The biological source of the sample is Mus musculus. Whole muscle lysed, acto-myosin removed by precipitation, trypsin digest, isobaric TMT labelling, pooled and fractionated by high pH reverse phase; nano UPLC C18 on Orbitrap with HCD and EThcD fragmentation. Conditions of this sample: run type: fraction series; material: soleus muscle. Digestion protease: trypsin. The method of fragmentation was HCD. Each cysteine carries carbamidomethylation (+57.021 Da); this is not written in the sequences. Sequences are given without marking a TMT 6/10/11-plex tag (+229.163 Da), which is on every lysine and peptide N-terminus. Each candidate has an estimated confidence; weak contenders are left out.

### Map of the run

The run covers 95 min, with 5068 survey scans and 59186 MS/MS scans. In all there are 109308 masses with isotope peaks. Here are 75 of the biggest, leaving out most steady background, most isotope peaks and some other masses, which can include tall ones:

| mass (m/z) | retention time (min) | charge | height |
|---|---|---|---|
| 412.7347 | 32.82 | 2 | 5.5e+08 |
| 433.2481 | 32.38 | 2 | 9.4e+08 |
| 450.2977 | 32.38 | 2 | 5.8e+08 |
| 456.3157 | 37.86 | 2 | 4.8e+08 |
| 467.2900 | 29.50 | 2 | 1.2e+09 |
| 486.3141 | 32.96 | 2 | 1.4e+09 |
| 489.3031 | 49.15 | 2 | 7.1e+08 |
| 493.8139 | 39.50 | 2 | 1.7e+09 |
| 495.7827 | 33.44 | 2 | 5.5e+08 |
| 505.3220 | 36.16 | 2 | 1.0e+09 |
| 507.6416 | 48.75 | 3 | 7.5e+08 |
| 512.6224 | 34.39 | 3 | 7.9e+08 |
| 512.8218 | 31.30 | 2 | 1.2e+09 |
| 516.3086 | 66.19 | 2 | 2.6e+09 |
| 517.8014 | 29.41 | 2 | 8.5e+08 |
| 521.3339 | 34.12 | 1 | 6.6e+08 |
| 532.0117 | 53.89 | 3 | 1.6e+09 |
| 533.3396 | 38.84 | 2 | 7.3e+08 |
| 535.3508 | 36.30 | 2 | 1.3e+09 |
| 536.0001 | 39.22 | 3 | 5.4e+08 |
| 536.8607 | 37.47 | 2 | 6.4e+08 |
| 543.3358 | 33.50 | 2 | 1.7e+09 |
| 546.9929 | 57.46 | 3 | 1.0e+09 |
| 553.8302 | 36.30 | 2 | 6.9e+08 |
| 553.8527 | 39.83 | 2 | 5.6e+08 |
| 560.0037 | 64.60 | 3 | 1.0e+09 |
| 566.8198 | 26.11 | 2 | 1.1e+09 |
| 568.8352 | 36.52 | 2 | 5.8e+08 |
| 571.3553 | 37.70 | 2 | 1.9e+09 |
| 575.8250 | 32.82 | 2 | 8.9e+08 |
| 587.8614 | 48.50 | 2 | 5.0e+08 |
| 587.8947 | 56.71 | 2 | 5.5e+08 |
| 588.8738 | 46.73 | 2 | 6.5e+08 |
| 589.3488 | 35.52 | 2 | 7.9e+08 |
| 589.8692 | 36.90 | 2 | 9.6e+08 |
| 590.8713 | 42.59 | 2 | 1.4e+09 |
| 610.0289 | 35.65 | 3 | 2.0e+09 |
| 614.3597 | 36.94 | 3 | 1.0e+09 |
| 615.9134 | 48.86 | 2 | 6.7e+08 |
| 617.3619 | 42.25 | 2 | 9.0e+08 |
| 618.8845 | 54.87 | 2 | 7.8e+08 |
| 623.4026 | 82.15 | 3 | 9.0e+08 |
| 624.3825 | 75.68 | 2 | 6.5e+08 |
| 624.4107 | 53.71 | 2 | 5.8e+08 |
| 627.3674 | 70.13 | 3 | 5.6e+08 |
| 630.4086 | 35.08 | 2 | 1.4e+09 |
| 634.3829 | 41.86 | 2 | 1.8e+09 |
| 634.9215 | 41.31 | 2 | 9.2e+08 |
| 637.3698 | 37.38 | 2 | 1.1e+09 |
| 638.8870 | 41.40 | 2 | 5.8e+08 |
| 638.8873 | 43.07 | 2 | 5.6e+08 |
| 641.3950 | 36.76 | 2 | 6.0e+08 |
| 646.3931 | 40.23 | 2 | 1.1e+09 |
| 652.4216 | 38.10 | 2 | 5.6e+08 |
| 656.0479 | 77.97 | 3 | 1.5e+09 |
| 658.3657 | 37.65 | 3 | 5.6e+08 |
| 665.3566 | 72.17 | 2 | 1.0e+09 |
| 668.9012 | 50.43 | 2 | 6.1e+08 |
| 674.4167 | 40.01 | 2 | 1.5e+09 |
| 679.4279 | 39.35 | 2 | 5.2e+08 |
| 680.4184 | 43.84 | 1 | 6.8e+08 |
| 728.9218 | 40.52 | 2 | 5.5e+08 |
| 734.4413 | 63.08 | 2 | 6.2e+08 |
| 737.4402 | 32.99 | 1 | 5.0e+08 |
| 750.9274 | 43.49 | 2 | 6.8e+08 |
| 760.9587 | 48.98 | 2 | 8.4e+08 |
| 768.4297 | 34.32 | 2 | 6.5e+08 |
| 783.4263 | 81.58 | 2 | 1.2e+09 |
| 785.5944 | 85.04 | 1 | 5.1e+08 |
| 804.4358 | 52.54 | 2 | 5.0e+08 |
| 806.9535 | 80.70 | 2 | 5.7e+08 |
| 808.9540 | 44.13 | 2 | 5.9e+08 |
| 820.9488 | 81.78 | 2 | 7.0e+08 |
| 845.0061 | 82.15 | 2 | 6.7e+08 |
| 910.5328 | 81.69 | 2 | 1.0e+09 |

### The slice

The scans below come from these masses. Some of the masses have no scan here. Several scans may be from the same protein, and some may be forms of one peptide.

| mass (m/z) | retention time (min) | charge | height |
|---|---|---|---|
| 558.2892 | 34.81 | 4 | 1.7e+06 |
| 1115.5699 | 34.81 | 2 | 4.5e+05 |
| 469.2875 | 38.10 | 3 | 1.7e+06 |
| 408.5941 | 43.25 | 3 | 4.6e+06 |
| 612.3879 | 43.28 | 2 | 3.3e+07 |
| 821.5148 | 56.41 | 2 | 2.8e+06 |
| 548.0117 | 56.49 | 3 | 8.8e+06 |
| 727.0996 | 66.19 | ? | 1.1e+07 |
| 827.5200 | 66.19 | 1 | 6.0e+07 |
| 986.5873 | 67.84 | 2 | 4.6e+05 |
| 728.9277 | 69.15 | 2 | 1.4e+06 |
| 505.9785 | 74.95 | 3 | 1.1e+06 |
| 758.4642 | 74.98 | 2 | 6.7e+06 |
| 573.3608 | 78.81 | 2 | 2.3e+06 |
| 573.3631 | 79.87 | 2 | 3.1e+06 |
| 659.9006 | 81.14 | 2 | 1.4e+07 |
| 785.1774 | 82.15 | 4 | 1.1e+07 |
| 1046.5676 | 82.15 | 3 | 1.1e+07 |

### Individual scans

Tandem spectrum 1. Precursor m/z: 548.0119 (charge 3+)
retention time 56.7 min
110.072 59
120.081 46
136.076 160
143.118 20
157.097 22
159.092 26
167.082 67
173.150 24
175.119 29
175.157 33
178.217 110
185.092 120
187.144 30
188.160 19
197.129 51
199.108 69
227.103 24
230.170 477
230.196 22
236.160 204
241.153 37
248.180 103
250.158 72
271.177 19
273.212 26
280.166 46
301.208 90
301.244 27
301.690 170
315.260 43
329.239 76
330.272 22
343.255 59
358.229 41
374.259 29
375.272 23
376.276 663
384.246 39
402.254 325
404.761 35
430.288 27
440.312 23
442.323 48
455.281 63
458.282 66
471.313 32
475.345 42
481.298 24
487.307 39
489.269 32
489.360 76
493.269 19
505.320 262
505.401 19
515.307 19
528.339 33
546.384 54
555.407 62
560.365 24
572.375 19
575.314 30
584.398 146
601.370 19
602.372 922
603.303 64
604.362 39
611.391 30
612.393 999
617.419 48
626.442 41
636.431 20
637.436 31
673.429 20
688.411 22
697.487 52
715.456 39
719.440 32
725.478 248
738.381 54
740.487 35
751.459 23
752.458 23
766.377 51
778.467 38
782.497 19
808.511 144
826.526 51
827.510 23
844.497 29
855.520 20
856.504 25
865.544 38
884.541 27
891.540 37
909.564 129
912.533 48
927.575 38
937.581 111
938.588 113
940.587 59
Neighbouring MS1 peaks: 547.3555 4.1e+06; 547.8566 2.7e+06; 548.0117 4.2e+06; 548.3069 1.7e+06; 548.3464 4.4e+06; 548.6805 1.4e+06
Suggested sequence: ATPLLTTLPEK - firm
Protein: 3-hydroxyacyl-CoA dehydrogenase type-2 (Hsd17b10, O08756)
Annotation: 376.276: y(1)+; 505.320: y(2)+; 602.372: y(3)+; 301.690: y(3)++; 715.456: y(4)+; 358.229: y(4)++; 301.208: b(1)+; 402.254: b(2)+; 612.393: b(4)+; 725.478: b(5)+; 826.526: b(6)+; 927.575: b(7)+; 487.307: y(2)-H2O+; 384.246: b(2)-H2O+; 481.298: b(3)-H2O+; 808.511: b(6)-H2O+; 909.564: b(7)-H2O+; 273.212: a(1)+; 374.259: a(2)+; 471.313: a(3)+; 584.398: a(4)+; 697.487: a(5)+; 199.108: internal TP; 227.103: internal PE; 230.170: tag ion

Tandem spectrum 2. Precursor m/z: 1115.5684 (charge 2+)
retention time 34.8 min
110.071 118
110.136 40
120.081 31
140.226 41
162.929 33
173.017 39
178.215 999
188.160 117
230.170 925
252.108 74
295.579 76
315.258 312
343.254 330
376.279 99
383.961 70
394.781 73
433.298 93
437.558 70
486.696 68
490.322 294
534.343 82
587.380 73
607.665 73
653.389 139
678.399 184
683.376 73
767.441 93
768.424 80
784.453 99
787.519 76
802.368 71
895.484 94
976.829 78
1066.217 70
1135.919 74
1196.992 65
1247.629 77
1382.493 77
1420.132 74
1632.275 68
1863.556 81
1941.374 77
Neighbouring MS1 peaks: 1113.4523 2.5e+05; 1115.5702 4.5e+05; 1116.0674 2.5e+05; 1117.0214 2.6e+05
Suggested sequence: IFYNQQNHYDGSTGK - firm
Protein: Adiponectin (Adipoq, Q60994)
Annotation: 376.279: y(1)+; 433.298: y(2)+; 534.343: y(3)+; 678.399: y(5)+; 343.254: b(1)+; 490.322: b(2)+; 653.389: b(3)+; 767.441: b(4)+; 895.484: b(5)+; 315.258: a(1)+; 110.071: imm H; 120.081: imm F; 230.170: tag ion

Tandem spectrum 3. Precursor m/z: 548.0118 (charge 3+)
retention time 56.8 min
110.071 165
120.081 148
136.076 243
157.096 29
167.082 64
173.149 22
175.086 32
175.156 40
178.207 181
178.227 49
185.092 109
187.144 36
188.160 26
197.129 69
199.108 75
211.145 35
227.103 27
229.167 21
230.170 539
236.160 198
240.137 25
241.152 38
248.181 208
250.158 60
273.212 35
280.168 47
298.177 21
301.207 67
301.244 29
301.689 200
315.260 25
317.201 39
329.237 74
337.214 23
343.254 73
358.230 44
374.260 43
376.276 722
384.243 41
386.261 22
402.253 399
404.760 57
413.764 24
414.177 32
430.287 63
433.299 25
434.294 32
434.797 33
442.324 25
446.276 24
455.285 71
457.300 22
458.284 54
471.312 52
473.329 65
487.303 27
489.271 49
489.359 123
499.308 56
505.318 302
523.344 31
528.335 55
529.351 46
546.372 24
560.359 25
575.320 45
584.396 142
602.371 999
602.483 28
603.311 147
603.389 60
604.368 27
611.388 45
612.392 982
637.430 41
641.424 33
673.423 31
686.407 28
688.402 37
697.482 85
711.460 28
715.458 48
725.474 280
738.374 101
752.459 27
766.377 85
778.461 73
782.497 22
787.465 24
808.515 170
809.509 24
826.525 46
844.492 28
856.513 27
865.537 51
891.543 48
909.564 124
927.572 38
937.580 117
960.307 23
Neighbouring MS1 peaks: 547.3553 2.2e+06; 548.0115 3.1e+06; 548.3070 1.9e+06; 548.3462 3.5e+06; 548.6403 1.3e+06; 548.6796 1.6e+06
Same precursor as scan 1 and at about the same time. Recurring here: that scan's b(6)+, b(7)+, y(1)+, y(2)+, y(3)+, y(3)++, y(4)+ and y(4)++.
Suggested sequence: ATPLLTTLPEK - firm
Protein: 3-hydroxyacyl-CoA dehydrogenase type-2 (Hsd17b10, O08756)
Annotation: 376.276: y(1)+; 505.318: y(2)+; 602.371: y(3)+; 301.689: y(3)++; 715.458: y(4)+; 358.230: y(4)++; 301.207: b(1)+; 402.253: b(2)+; 499.308: b(3)+; 612.392: b(4)+; 725.474: b(5)+; 826.525: b(6)+; 927.572: b(7)+; 487.303: y(2)-H2O+; 384.243: b(2)-H2O+; 808.515: b(6)-H2O+; 909.564: b(7)-H2O+; 273.212: a(1)+; 374.260: a(2)+; 471.312: a(3)+; 584.396: a(4)+; 697.482: a(5)+; 199.108: internal TP; 211.145: internal PL; 227.103: internal PE; 230.170: tag ion

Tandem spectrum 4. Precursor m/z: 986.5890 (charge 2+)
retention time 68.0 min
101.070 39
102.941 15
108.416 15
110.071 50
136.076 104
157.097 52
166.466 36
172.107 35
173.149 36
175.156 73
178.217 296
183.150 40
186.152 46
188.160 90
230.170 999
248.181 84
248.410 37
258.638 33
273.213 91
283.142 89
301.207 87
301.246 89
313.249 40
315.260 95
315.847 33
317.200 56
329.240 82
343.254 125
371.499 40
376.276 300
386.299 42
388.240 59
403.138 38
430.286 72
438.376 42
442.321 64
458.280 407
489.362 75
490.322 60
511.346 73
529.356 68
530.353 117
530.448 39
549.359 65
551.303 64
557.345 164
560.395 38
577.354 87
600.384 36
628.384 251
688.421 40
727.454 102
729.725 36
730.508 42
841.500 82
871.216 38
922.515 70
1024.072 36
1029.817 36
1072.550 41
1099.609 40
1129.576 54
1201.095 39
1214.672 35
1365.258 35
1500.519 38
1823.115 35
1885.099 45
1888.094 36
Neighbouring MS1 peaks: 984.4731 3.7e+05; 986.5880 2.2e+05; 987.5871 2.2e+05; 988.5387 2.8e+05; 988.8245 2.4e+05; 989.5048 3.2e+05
Suggested sequence: IDVAVNCAGIAVAIK - firm
Protein: 3-hydroxyacyl-CoA dehydrogenase type-2 (Hsd17b10, O08756)
Annotation: 376.276: y(1)+; 489.362: y(2)+; 560.395: y(3)+; 730.508: y(5)+; 343.254: b(1)+; 458.280: b(2)+; 557.345: b(3)+; 628.384: b(4)+; 727.454: b(5)+; 841.500: b(6)+; 1072.550: b(8)+; 1129.576: b(9)+; 315.260: a(1)+; 430.286: a(2)+; 529.356: a(3)+; 403.138: internal NCAG; 230.170: tag ion

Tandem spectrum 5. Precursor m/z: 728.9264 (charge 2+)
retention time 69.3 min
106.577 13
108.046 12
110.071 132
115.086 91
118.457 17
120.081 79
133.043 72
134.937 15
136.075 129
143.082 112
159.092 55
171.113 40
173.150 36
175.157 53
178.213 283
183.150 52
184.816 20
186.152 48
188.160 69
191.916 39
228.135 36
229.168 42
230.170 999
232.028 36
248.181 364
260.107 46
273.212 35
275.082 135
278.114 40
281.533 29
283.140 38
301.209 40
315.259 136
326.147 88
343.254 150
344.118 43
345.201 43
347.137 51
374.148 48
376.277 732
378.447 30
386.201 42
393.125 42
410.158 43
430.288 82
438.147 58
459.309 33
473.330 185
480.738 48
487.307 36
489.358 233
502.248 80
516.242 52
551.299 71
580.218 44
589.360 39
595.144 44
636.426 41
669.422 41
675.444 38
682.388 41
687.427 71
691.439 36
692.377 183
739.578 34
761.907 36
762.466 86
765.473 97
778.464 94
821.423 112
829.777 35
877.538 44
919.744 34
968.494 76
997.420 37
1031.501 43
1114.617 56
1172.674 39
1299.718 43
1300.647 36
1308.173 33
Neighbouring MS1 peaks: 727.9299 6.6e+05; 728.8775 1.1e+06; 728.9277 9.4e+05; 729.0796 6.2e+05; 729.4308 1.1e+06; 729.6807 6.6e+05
Suggested sequence: ISFDEFIK - firm
Protein: Plastin-2 (Lcp1, Q61233)
Annotation: 376.277: y(1)+; 489.358: y(2)+; 636.426: y(3)+; 765.473: y(4)+; 343.254: b(1)+; 430.288: b(2)+; 692.377: b(4)+; 821.423: b(5)+; 968.494: b(6)+; 315.259: a(1)+; 120.081: imm F; 230.170: tag ion

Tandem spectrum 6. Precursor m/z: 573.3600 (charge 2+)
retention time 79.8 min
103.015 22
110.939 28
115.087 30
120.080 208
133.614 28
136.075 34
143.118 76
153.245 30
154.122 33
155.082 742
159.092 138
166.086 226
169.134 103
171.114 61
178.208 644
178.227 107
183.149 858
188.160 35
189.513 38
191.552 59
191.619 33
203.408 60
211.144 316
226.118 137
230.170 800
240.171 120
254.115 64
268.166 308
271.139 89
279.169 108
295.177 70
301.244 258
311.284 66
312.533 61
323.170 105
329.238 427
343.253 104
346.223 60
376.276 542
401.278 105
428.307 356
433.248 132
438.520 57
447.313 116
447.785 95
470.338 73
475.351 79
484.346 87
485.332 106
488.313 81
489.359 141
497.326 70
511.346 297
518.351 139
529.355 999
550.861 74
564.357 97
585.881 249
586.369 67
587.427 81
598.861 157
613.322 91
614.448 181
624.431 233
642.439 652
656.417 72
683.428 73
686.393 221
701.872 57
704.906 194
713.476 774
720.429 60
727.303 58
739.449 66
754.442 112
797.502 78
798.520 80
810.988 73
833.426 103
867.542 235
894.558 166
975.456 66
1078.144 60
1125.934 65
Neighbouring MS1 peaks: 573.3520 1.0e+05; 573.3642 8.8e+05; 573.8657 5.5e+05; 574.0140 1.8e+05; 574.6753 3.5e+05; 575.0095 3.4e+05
Suggested sequence: VVTIAPGLF - firm
Protein: 3-hydroxyacyl-CoA dehydrogenase type-2 (Hsd17b10, O08756)
Annotation: 166.086: y(1)+; 279.169: y(2)+; 433.248: y(4)+; 329.238: b(1)+; 428.307: b(2)+; 529.355: b(3)+; 642.439: b(4)+; 713.476: b(5)+; 867.542: b(7)+; 511.346: b(3)-H2O+; 624.431: b(4)-H2O+; 301.244: a(1)+; 614.448: a(4)+; 564.357: parent-H2O++; 226.118: internal APG; 268.166: internal PGL; 120.080: imm F; 230.170: tag ion

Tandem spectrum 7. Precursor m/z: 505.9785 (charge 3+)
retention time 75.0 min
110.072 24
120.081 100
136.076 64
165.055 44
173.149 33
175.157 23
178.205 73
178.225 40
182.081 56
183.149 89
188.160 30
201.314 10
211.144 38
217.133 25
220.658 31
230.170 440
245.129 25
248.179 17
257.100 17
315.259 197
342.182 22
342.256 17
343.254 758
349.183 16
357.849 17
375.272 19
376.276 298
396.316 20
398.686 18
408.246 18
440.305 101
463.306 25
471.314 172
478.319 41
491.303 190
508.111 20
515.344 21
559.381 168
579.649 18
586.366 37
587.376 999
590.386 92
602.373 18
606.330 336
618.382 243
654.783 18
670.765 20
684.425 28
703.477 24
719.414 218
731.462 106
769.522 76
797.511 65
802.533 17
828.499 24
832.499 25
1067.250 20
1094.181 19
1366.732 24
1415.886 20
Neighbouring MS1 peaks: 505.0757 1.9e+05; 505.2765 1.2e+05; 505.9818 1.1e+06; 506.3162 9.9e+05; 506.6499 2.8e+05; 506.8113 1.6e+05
Suggested sequence: LPFPIIDDK - firm
Protein: Peroxiredoxin-6 (Prdx6, O08709)
Annotation: 376.276: y(1)+; 491.303: y(2)+; 606.330: y(3)+; 719.414: y(4)+; 832.499: y(5)+; 343.254: b(1)+; 440.305: b(2)+; 587.376: b(3)+; 684.425: b(4)+; 797.511: b(5)+; 315.259: a(1)+; 559.381: a(3)+; 769.522: a(5)+; 183.149: internal PI-CO; 211.144: internal PI; 217.133: internal PF-CO; 245.129: internal PF; 342.182: internal PFP; 120.081: imm F; 230.170: tag ion

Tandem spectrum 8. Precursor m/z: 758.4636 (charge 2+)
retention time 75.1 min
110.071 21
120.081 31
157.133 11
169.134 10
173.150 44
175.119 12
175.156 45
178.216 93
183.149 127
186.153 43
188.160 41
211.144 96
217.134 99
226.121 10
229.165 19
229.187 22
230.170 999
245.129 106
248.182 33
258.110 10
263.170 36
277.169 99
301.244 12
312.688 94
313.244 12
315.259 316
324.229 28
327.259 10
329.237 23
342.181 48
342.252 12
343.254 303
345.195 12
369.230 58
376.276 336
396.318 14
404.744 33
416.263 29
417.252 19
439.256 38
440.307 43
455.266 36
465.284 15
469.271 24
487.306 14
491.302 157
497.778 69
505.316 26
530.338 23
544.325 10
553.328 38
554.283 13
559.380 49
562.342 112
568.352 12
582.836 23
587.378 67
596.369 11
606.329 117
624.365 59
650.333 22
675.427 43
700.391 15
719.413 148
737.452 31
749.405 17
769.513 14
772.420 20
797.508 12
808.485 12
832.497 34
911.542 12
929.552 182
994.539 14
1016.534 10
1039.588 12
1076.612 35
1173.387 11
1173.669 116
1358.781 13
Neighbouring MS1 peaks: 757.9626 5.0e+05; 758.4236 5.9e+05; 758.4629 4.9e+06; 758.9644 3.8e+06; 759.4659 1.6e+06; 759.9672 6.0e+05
The same neutral mass as scan 7, at another charge and at about the same time. Shared peaks include scan 7's b(2)+, b(3)+, b(5)+, y(1)+, y(2)+, y(3)+, y(4)+ and y(5)+.
Suggested sequence: LPFPIIDDK - firm
Protein: Peroxiredoxin-6 (Prdx6, O08709)
Annotation: 376.276: y(1)+; 491.302: y(2)+; 606.329: y(3)+; 719.413: y(4)+; 832.497: y(5)+; 929.552: y(6)+; 465.284: y(6)++; 1076.612: y(7)+; 1173.669: y(8)+; 343.254: b(1)+; 440.307: b(2)+; 587.378: b(3)+; 797.508: b(5)+; 911.542: y(6)-H2O+; 315.259: a(1)+; 559.380: a(3)+; 769.513: a(5)+; 324.229: internal PII; 342.181: internal PFP; 439.256: internal PIID; 455.266: internal PFPI; 554.283: internal PIIDD; 568.352: internal PFPII; 120.081: imm F; 230.170: tag ion

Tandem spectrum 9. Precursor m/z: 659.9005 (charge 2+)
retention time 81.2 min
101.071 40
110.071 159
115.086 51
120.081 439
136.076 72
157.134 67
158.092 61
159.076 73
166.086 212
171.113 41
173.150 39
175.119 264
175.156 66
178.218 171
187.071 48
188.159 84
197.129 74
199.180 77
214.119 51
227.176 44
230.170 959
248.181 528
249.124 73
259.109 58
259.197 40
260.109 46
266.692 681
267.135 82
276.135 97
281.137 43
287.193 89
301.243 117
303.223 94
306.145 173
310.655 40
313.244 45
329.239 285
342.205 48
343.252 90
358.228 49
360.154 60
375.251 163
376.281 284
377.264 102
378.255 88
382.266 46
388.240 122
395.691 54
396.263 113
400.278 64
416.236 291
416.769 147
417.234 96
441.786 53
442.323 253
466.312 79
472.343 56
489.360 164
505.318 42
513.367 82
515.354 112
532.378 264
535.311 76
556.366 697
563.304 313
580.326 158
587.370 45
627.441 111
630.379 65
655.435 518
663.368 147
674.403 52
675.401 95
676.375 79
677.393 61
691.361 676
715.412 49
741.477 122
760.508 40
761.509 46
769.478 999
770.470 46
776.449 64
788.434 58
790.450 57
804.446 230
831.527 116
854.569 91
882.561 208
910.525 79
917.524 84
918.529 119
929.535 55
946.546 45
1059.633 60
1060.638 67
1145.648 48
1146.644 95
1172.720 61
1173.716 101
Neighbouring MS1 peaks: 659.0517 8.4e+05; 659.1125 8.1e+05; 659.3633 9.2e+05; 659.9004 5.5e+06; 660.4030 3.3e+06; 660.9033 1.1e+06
Suggested sequence: VINVNLIGTF - firm
Protein: 3-hydroxyacyl-CoA dehydrogenase type-2 (Hsd17b10, O08756)
Annotation: 166.086: y(1)+; 267.135: y(2)+; 329.239: b(1)+; 442.323: b(2)+; 556.366: b(3)+; 655.435: b(4)+; 769.478: b(5)+; 882.561: b(6)+; 249.124: y(2)-H2O+; 306.145: y(3)-H2O+; 301.243: a(1)+; 627.441: a(4)+; 854.569: a(6)+; 120.081: imm F; 230.170: tag ion

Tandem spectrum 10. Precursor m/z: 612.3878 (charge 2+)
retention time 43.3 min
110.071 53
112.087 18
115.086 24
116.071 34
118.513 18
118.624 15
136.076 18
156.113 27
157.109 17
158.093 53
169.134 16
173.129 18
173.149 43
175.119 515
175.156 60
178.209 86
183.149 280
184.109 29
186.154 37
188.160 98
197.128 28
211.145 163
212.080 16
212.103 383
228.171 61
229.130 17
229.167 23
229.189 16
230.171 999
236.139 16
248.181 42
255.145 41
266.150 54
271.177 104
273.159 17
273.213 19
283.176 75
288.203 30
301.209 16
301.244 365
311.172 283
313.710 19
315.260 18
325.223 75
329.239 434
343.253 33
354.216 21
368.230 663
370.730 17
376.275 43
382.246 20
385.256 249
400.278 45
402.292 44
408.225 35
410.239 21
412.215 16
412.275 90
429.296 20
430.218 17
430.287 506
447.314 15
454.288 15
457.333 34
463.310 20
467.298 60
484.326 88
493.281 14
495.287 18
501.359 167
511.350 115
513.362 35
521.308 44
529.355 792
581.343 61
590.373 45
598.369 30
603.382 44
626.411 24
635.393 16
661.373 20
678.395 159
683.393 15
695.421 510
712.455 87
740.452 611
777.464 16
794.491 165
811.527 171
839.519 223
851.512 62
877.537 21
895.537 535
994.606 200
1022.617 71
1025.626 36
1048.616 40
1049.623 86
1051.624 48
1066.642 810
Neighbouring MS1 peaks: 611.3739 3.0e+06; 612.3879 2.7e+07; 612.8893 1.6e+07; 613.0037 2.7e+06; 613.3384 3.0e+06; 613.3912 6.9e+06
Suggested sequence: VTVPNVPIR - firm
Protein: Adiponectin (Adipoq, Q60994)
Annotation: 175.119: y(1)+; 288.203: y(2)+; 385.256: y(3)+; 484.326: y(4)+; 598.369: y(5)+; 695.421: y(6)+; 794.491: y(7)+; 895.537: y(8)+; 329.239: b(1)+; 430.287: b(2)+; 529.355: b(3)+; 626.411: b(4)+; 740.452: b(5)+; 839.519: b(6)+; 157.109: y(1)-H2O+; 158.093: y(1)-NH3+; 271.177: y(2)-NH3+; 368.230: y(3)-NH3+; 467.298: y(4)-NH3+; 581.343: y(5)-NH3+; 678.395: y(6)-NH3+; 777.464: y(7)-NH3+; 412.275: b(2)-H2O+; 511.350: b(3)-H2O+; 301.244: a(1)+; 402.292: a(2)+; 501.359: a(3)+; 712.455: a(5)+; 811.527: a(6)+; 603.382: parent-H2O++; 169.134: internal VP-CO; 183.149: internal PI-CO; 184.109: internal PN-CO; 197.128: internal VP; 211.145: internal PI; 212.103: internal PN; 311.172: internal VPN; 408.225: internal PNVP; 410.239: internal VPNV; 521.308: internal PNVPI; 112.087: imm R-NH3; 230.171: tag ion

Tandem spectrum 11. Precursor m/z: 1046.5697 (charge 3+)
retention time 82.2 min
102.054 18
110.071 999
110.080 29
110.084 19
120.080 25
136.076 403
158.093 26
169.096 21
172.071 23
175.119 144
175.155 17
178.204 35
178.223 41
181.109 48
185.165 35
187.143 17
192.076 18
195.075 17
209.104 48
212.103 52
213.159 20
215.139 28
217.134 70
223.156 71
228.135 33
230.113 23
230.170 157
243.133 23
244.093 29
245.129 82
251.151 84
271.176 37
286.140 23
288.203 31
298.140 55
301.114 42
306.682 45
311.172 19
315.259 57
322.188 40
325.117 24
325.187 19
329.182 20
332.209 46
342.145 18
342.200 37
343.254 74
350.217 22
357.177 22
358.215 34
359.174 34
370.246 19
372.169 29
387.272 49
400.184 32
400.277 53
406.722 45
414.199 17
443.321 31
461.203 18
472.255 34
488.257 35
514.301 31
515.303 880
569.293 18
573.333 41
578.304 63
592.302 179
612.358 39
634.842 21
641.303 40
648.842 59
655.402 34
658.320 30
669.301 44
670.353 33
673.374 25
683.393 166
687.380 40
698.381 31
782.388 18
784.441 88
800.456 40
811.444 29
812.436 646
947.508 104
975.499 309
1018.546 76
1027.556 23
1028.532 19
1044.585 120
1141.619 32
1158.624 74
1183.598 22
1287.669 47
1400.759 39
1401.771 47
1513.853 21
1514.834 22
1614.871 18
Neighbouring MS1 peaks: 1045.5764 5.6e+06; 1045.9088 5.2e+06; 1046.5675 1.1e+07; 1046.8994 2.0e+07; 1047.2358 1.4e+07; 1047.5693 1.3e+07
Suggested sequence: LGDPAEYAHLVQTIIENPFLNGEVIR - firm
Protein: 3-hydroxyacyl-CoA dehydrogenase type-2 (Hsd17b10, O08756)
Annotation: 175.119: y(1)+; 288.203: y(2)+; 387.272: y(3)+; 573.333: y(5)+; 687.380: y(6)+; 800.456: y(7)+; 1044.585: y(9)+; 1158.624: y(10)+; 1287.669: y(11)+; 1400.759: y(12)+; 1513.853: y(13)+; 343.254: b(1)+; 400.277: b(2)+; 515.303: b(3)+; 612.358: b(4)+; 683.393: b(5)+; 812.436: b(6)+; 975.499: b(7)+; 1183.598: b(9)+; 592.302: b(9)++; 648.842: b(10)++; 698.381: b(11)++; 158.093: y(1)-NH3+; 271.176: y(2)-NH3+; 370.246: y(3)-NH3+; 670.353: y(6)-NH3+; 1027.556: y(9)-NH3+; 1028.532: b(8)-H2O+; 315.259: a(1)+; 655.402: a(5)+; 784.441: a(6)+; 947.508: a(7)+; 169.096: internal PA; 172.071: internal NG; 181.109: internal AH-CO; 185.165: internal LV-CO; 187.143: internal TI-CO; 209.104: internal AH; 212.103: internal NP; 213.159: internal LV; 215.139: internal TI; 217.134: internal PF-CO; 223.156: internal HL-CO; 228.135: internal VQ; 230.113: internal QT; 243.133: internal IE; 244.093: internal EN; 245.129: internal PF; 251.151: internal HL; 286.140: internal GEV; 298.140: internal PAE; 301.114: internal NGE; 311.172: internal VQT-H2O; 322.188: internal AHL; 329.182: internal VQT; 342.200: internal EVI; 350.217: internal HLV; 357.177: internal IEN; 358.215: internal PFL; 359.174: internal NPF; 372.169: internal YAH; 400.184: internal NGEV; 414.199: internal LNGE; 461.203: internal PAEY; 472.255: internal NPFL; 658.320: internal PFLNGE; 669.301: internal PAEYAH; 102.054: imm E; 110.071: imm H; 120.080: imm F; 136.076: imm Y; 230.170: tag ion; 1401.771: y(12)+ isotope

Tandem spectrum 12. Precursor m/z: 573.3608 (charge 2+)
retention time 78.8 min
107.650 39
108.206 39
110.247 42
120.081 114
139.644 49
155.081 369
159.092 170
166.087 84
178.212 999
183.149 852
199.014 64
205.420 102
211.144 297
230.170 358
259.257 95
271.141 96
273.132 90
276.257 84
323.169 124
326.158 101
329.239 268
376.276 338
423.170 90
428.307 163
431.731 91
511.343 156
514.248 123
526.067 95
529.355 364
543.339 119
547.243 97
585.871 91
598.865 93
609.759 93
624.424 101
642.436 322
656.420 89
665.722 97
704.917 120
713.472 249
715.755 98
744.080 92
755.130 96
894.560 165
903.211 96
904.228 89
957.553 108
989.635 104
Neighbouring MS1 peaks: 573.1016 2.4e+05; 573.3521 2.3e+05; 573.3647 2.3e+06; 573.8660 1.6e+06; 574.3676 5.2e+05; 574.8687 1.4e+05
The same precursor as scan 6. The peaks in common include that scan's b(1)+, b(2)+, b(3)+, b(4)+, b(5)+ and y(1)+.
Suggested sequence: VVTIAPGLF - firm
Protein: 3-hydroxyacyl-CoA dehydrogenase type-2 (Hsd17b10, O08756)
Annotation: 166.087: y(1)+; 329.239: b(1)+; 428.307: b(2)+; 529.355: b(3)+; 642.436: b(4)+; 713.472: b(5)+; 511.343: b(3)-H2O+; 624.424: b(4)-H2O+; 120.081: imm F; 230.170: tag ion

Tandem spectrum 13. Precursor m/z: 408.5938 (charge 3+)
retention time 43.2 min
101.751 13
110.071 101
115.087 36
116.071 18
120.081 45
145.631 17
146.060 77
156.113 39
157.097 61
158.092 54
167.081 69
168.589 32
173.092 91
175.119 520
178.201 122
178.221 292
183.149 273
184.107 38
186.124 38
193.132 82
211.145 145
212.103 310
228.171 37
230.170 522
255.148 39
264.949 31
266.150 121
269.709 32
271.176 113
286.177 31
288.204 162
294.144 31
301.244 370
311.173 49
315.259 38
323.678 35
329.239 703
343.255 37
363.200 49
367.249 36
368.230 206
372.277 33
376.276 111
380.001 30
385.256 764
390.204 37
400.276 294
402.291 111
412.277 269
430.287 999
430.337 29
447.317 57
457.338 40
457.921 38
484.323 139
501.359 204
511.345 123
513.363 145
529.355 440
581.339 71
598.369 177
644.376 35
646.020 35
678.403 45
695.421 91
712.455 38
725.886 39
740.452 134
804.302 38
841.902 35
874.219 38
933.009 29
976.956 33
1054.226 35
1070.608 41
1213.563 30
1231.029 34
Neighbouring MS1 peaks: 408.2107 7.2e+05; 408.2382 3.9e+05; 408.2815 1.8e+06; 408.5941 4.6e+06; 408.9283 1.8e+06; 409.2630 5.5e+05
Same neutral mass as scan 10, at another charge and at about the same time. Shared peaks include that scan's b(3)+, b(5)+, y(1)+, y(2)+, y(3)+, y(4)+, y(5)+ and y(6)+.
Suggested sequence: VTVPNVPIR - firm
Protein: Adiponectin (Adipoq, Q60994)
Annotation: 175.119: y(1)+; 288.204: y(2)+; 385.256: y(3)+; 193.132: y(3)++; 484.323: y(4)+; 598.369: y(5)+; 695.421: y(6)+; 329.239: b(1)+; 430.287: b(2)+; 529.355: b(3)+; 740.452: b(5)+; 158.092: y(1)-NH3+; 271.176: y(2)-NH3+; 368.230: y(3)-NH3+; 581.339: y(5)-NH3+; 412.277: b(2)-H2O+; 511.345: b(3)-H2O+; 301.244: a(1)+; 402.291: a(2)+; 501.359: a(3)+; 712.455: a(5)+; 183.149: internal PI-CO; 184.107: internal PN-CO; 211.145: internal PI; 212.103: internal PN; 311.173: internal VPN; 230.170: tag ion

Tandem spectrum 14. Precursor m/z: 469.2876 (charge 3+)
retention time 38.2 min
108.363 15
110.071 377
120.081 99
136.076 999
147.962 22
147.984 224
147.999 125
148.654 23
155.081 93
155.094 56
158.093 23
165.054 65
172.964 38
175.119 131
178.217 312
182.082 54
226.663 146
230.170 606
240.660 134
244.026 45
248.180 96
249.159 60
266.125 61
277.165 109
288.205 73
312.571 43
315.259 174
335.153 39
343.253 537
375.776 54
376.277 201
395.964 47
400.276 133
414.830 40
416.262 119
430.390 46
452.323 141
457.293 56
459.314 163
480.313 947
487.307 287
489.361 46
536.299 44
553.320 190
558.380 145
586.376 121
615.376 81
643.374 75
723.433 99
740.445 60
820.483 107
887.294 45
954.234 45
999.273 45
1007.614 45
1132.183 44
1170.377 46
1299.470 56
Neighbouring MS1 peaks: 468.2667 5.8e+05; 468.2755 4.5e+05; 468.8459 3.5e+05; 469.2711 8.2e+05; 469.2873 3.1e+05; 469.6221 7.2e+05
Suggested sequence: IGSVPGIHQLR - firm
Protein: ATP-dependent clpX-like chaperone, mitochondrial (Clpx, Q9JHS4)
Annotation: 175.119: y(1)+; 288.205: y(2)+; 416.262: y(3)+; 553.320: y(4)+; 277.165: y(4)++; 723.433: y(6)+; 820.483: y(7)+; 343.253: b(1)+; 400.276: b(2)+; 487.307: b(3)+; 586.376: b(4)+; 740.445: b(6)+; 158.093: y(1)-NH3+; 536.299: y(4)-NH3+; 315.259: a(1)+; 459.314: a(3)+; 558.380: a(4)+; 110.071: imm H; 230.170: tag ion

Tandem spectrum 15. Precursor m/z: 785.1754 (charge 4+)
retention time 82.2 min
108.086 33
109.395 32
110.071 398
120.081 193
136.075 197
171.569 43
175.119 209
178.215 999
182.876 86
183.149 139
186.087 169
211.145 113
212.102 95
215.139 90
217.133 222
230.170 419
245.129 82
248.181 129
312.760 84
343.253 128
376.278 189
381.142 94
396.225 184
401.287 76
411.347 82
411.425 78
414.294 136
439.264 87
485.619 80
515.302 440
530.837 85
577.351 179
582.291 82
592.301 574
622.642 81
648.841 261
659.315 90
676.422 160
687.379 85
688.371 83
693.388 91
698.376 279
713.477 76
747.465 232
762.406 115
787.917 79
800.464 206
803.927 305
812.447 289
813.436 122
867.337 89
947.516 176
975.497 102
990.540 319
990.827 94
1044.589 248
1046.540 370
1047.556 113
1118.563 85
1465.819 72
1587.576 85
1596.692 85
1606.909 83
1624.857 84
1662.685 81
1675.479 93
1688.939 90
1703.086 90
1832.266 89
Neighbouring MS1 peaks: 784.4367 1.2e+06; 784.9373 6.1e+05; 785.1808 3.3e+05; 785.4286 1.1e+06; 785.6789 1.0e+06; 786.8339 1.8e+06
Same neutral mass as scan 11, at another charge and at about the same time. Shared peaks include scan 11's b(7)+, b(9)++, b(10)++, b(11)++, y(1)+, y(6)+, y(7)+ and y(9)+.
Suggested sequence: LGDPAEYAHLVQTIIENPFLNGEVIR - firm
Protein: 3-hydroxyacyl-CoA dehydrogenase type-2 (Hsd17b10, O08756)
Annotation: 175.119: y(1)+; 687.379: y(6)+; 800.464: y(7)+; 1044.589: y(9)+; 343.253: b(1)+; 515.302: b(3)+; 975.497: b(7)+; 1046.540: b(8)+; 592.301: b(9)++; 648.841: b(10)++; 698.376: b(11)++; 762.406: b(12)++; 1624.857: b(13)+; 990.540: b(16)++; 1047.556: b(17)++; 803.927: b(13)-H2O++; 212.102: internal NP; 215.139: internal TI; 217.133: internal PF-CO; 245.129: internal PF; 110.071: imm H; 120.081: imm F; 136.075: imm Y; 230.170: tag ion

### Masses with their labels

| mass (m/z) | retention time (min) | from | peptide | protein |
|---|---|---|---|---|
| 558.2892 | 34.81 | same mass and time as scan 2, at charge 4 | IFYNQQNHYDGSTGK | Adipoq |
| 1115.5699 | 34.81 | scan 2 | IFYNQQNHYDGSTGK | Adipoq |
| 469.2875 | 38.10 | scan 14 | IGSVPGIHQLR | Clpx |
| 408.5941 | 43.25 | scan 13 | VTVPNVPIR | Adipoq |
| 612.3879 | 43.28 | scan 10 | VTVPNVPIR | Adipoq |
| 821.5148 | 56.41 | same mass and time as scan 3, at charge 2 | ATPLLTTLPEK | Hsd17b10 |
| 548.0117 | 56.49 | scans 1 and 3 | ATPLLTTLPEK | Hsd17b10 |
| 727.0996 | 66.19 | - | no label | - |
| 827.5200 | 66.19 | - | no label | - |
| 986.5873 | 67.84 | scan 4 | IDVAVNCAGIAVAIK | Hsd17b10 |
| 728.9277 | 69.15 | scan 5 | ISFDEFIK | Lcp1 |
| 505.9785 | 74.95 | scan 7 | LPFPIIDDK | Prdx6 |
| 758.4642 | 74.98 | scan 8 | LPFPIIDDK | Prdx6 |
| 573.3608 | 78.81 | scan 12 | VVTIAPGLF | Hsd17b10 |
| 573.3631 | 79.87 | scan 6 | VVTIAPGLF | Hsd17b10 |
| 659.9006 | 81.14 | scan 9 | VINVNLIGTF | Hsd17b10 |
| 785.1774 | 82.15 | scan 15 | LGDPAEYAHLVQTIIENPFLNGEVIR | Hsd17b10 |
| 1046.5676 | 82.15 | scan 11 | LGDPAEYAHLVQTIIENPFLNGEVIR | Hsd17b10 |

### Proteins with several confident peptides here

- Scans 1, 3, 4, 6, 9, 11, 12 and 15: 5 peptides of 3-hydroxyacyl-CoA dehydrogenase type-2 (Hsd17b10, O08756). These scans cover residues 85-99, 117-126, 193-212 and 227-252 of its 261 residues.
- Scans 2, 10 and 13: 2 peptides of Adiponectin (Adipoq, Q60994). These scans cover residues 126-134 and 138-152 of its 247 residues.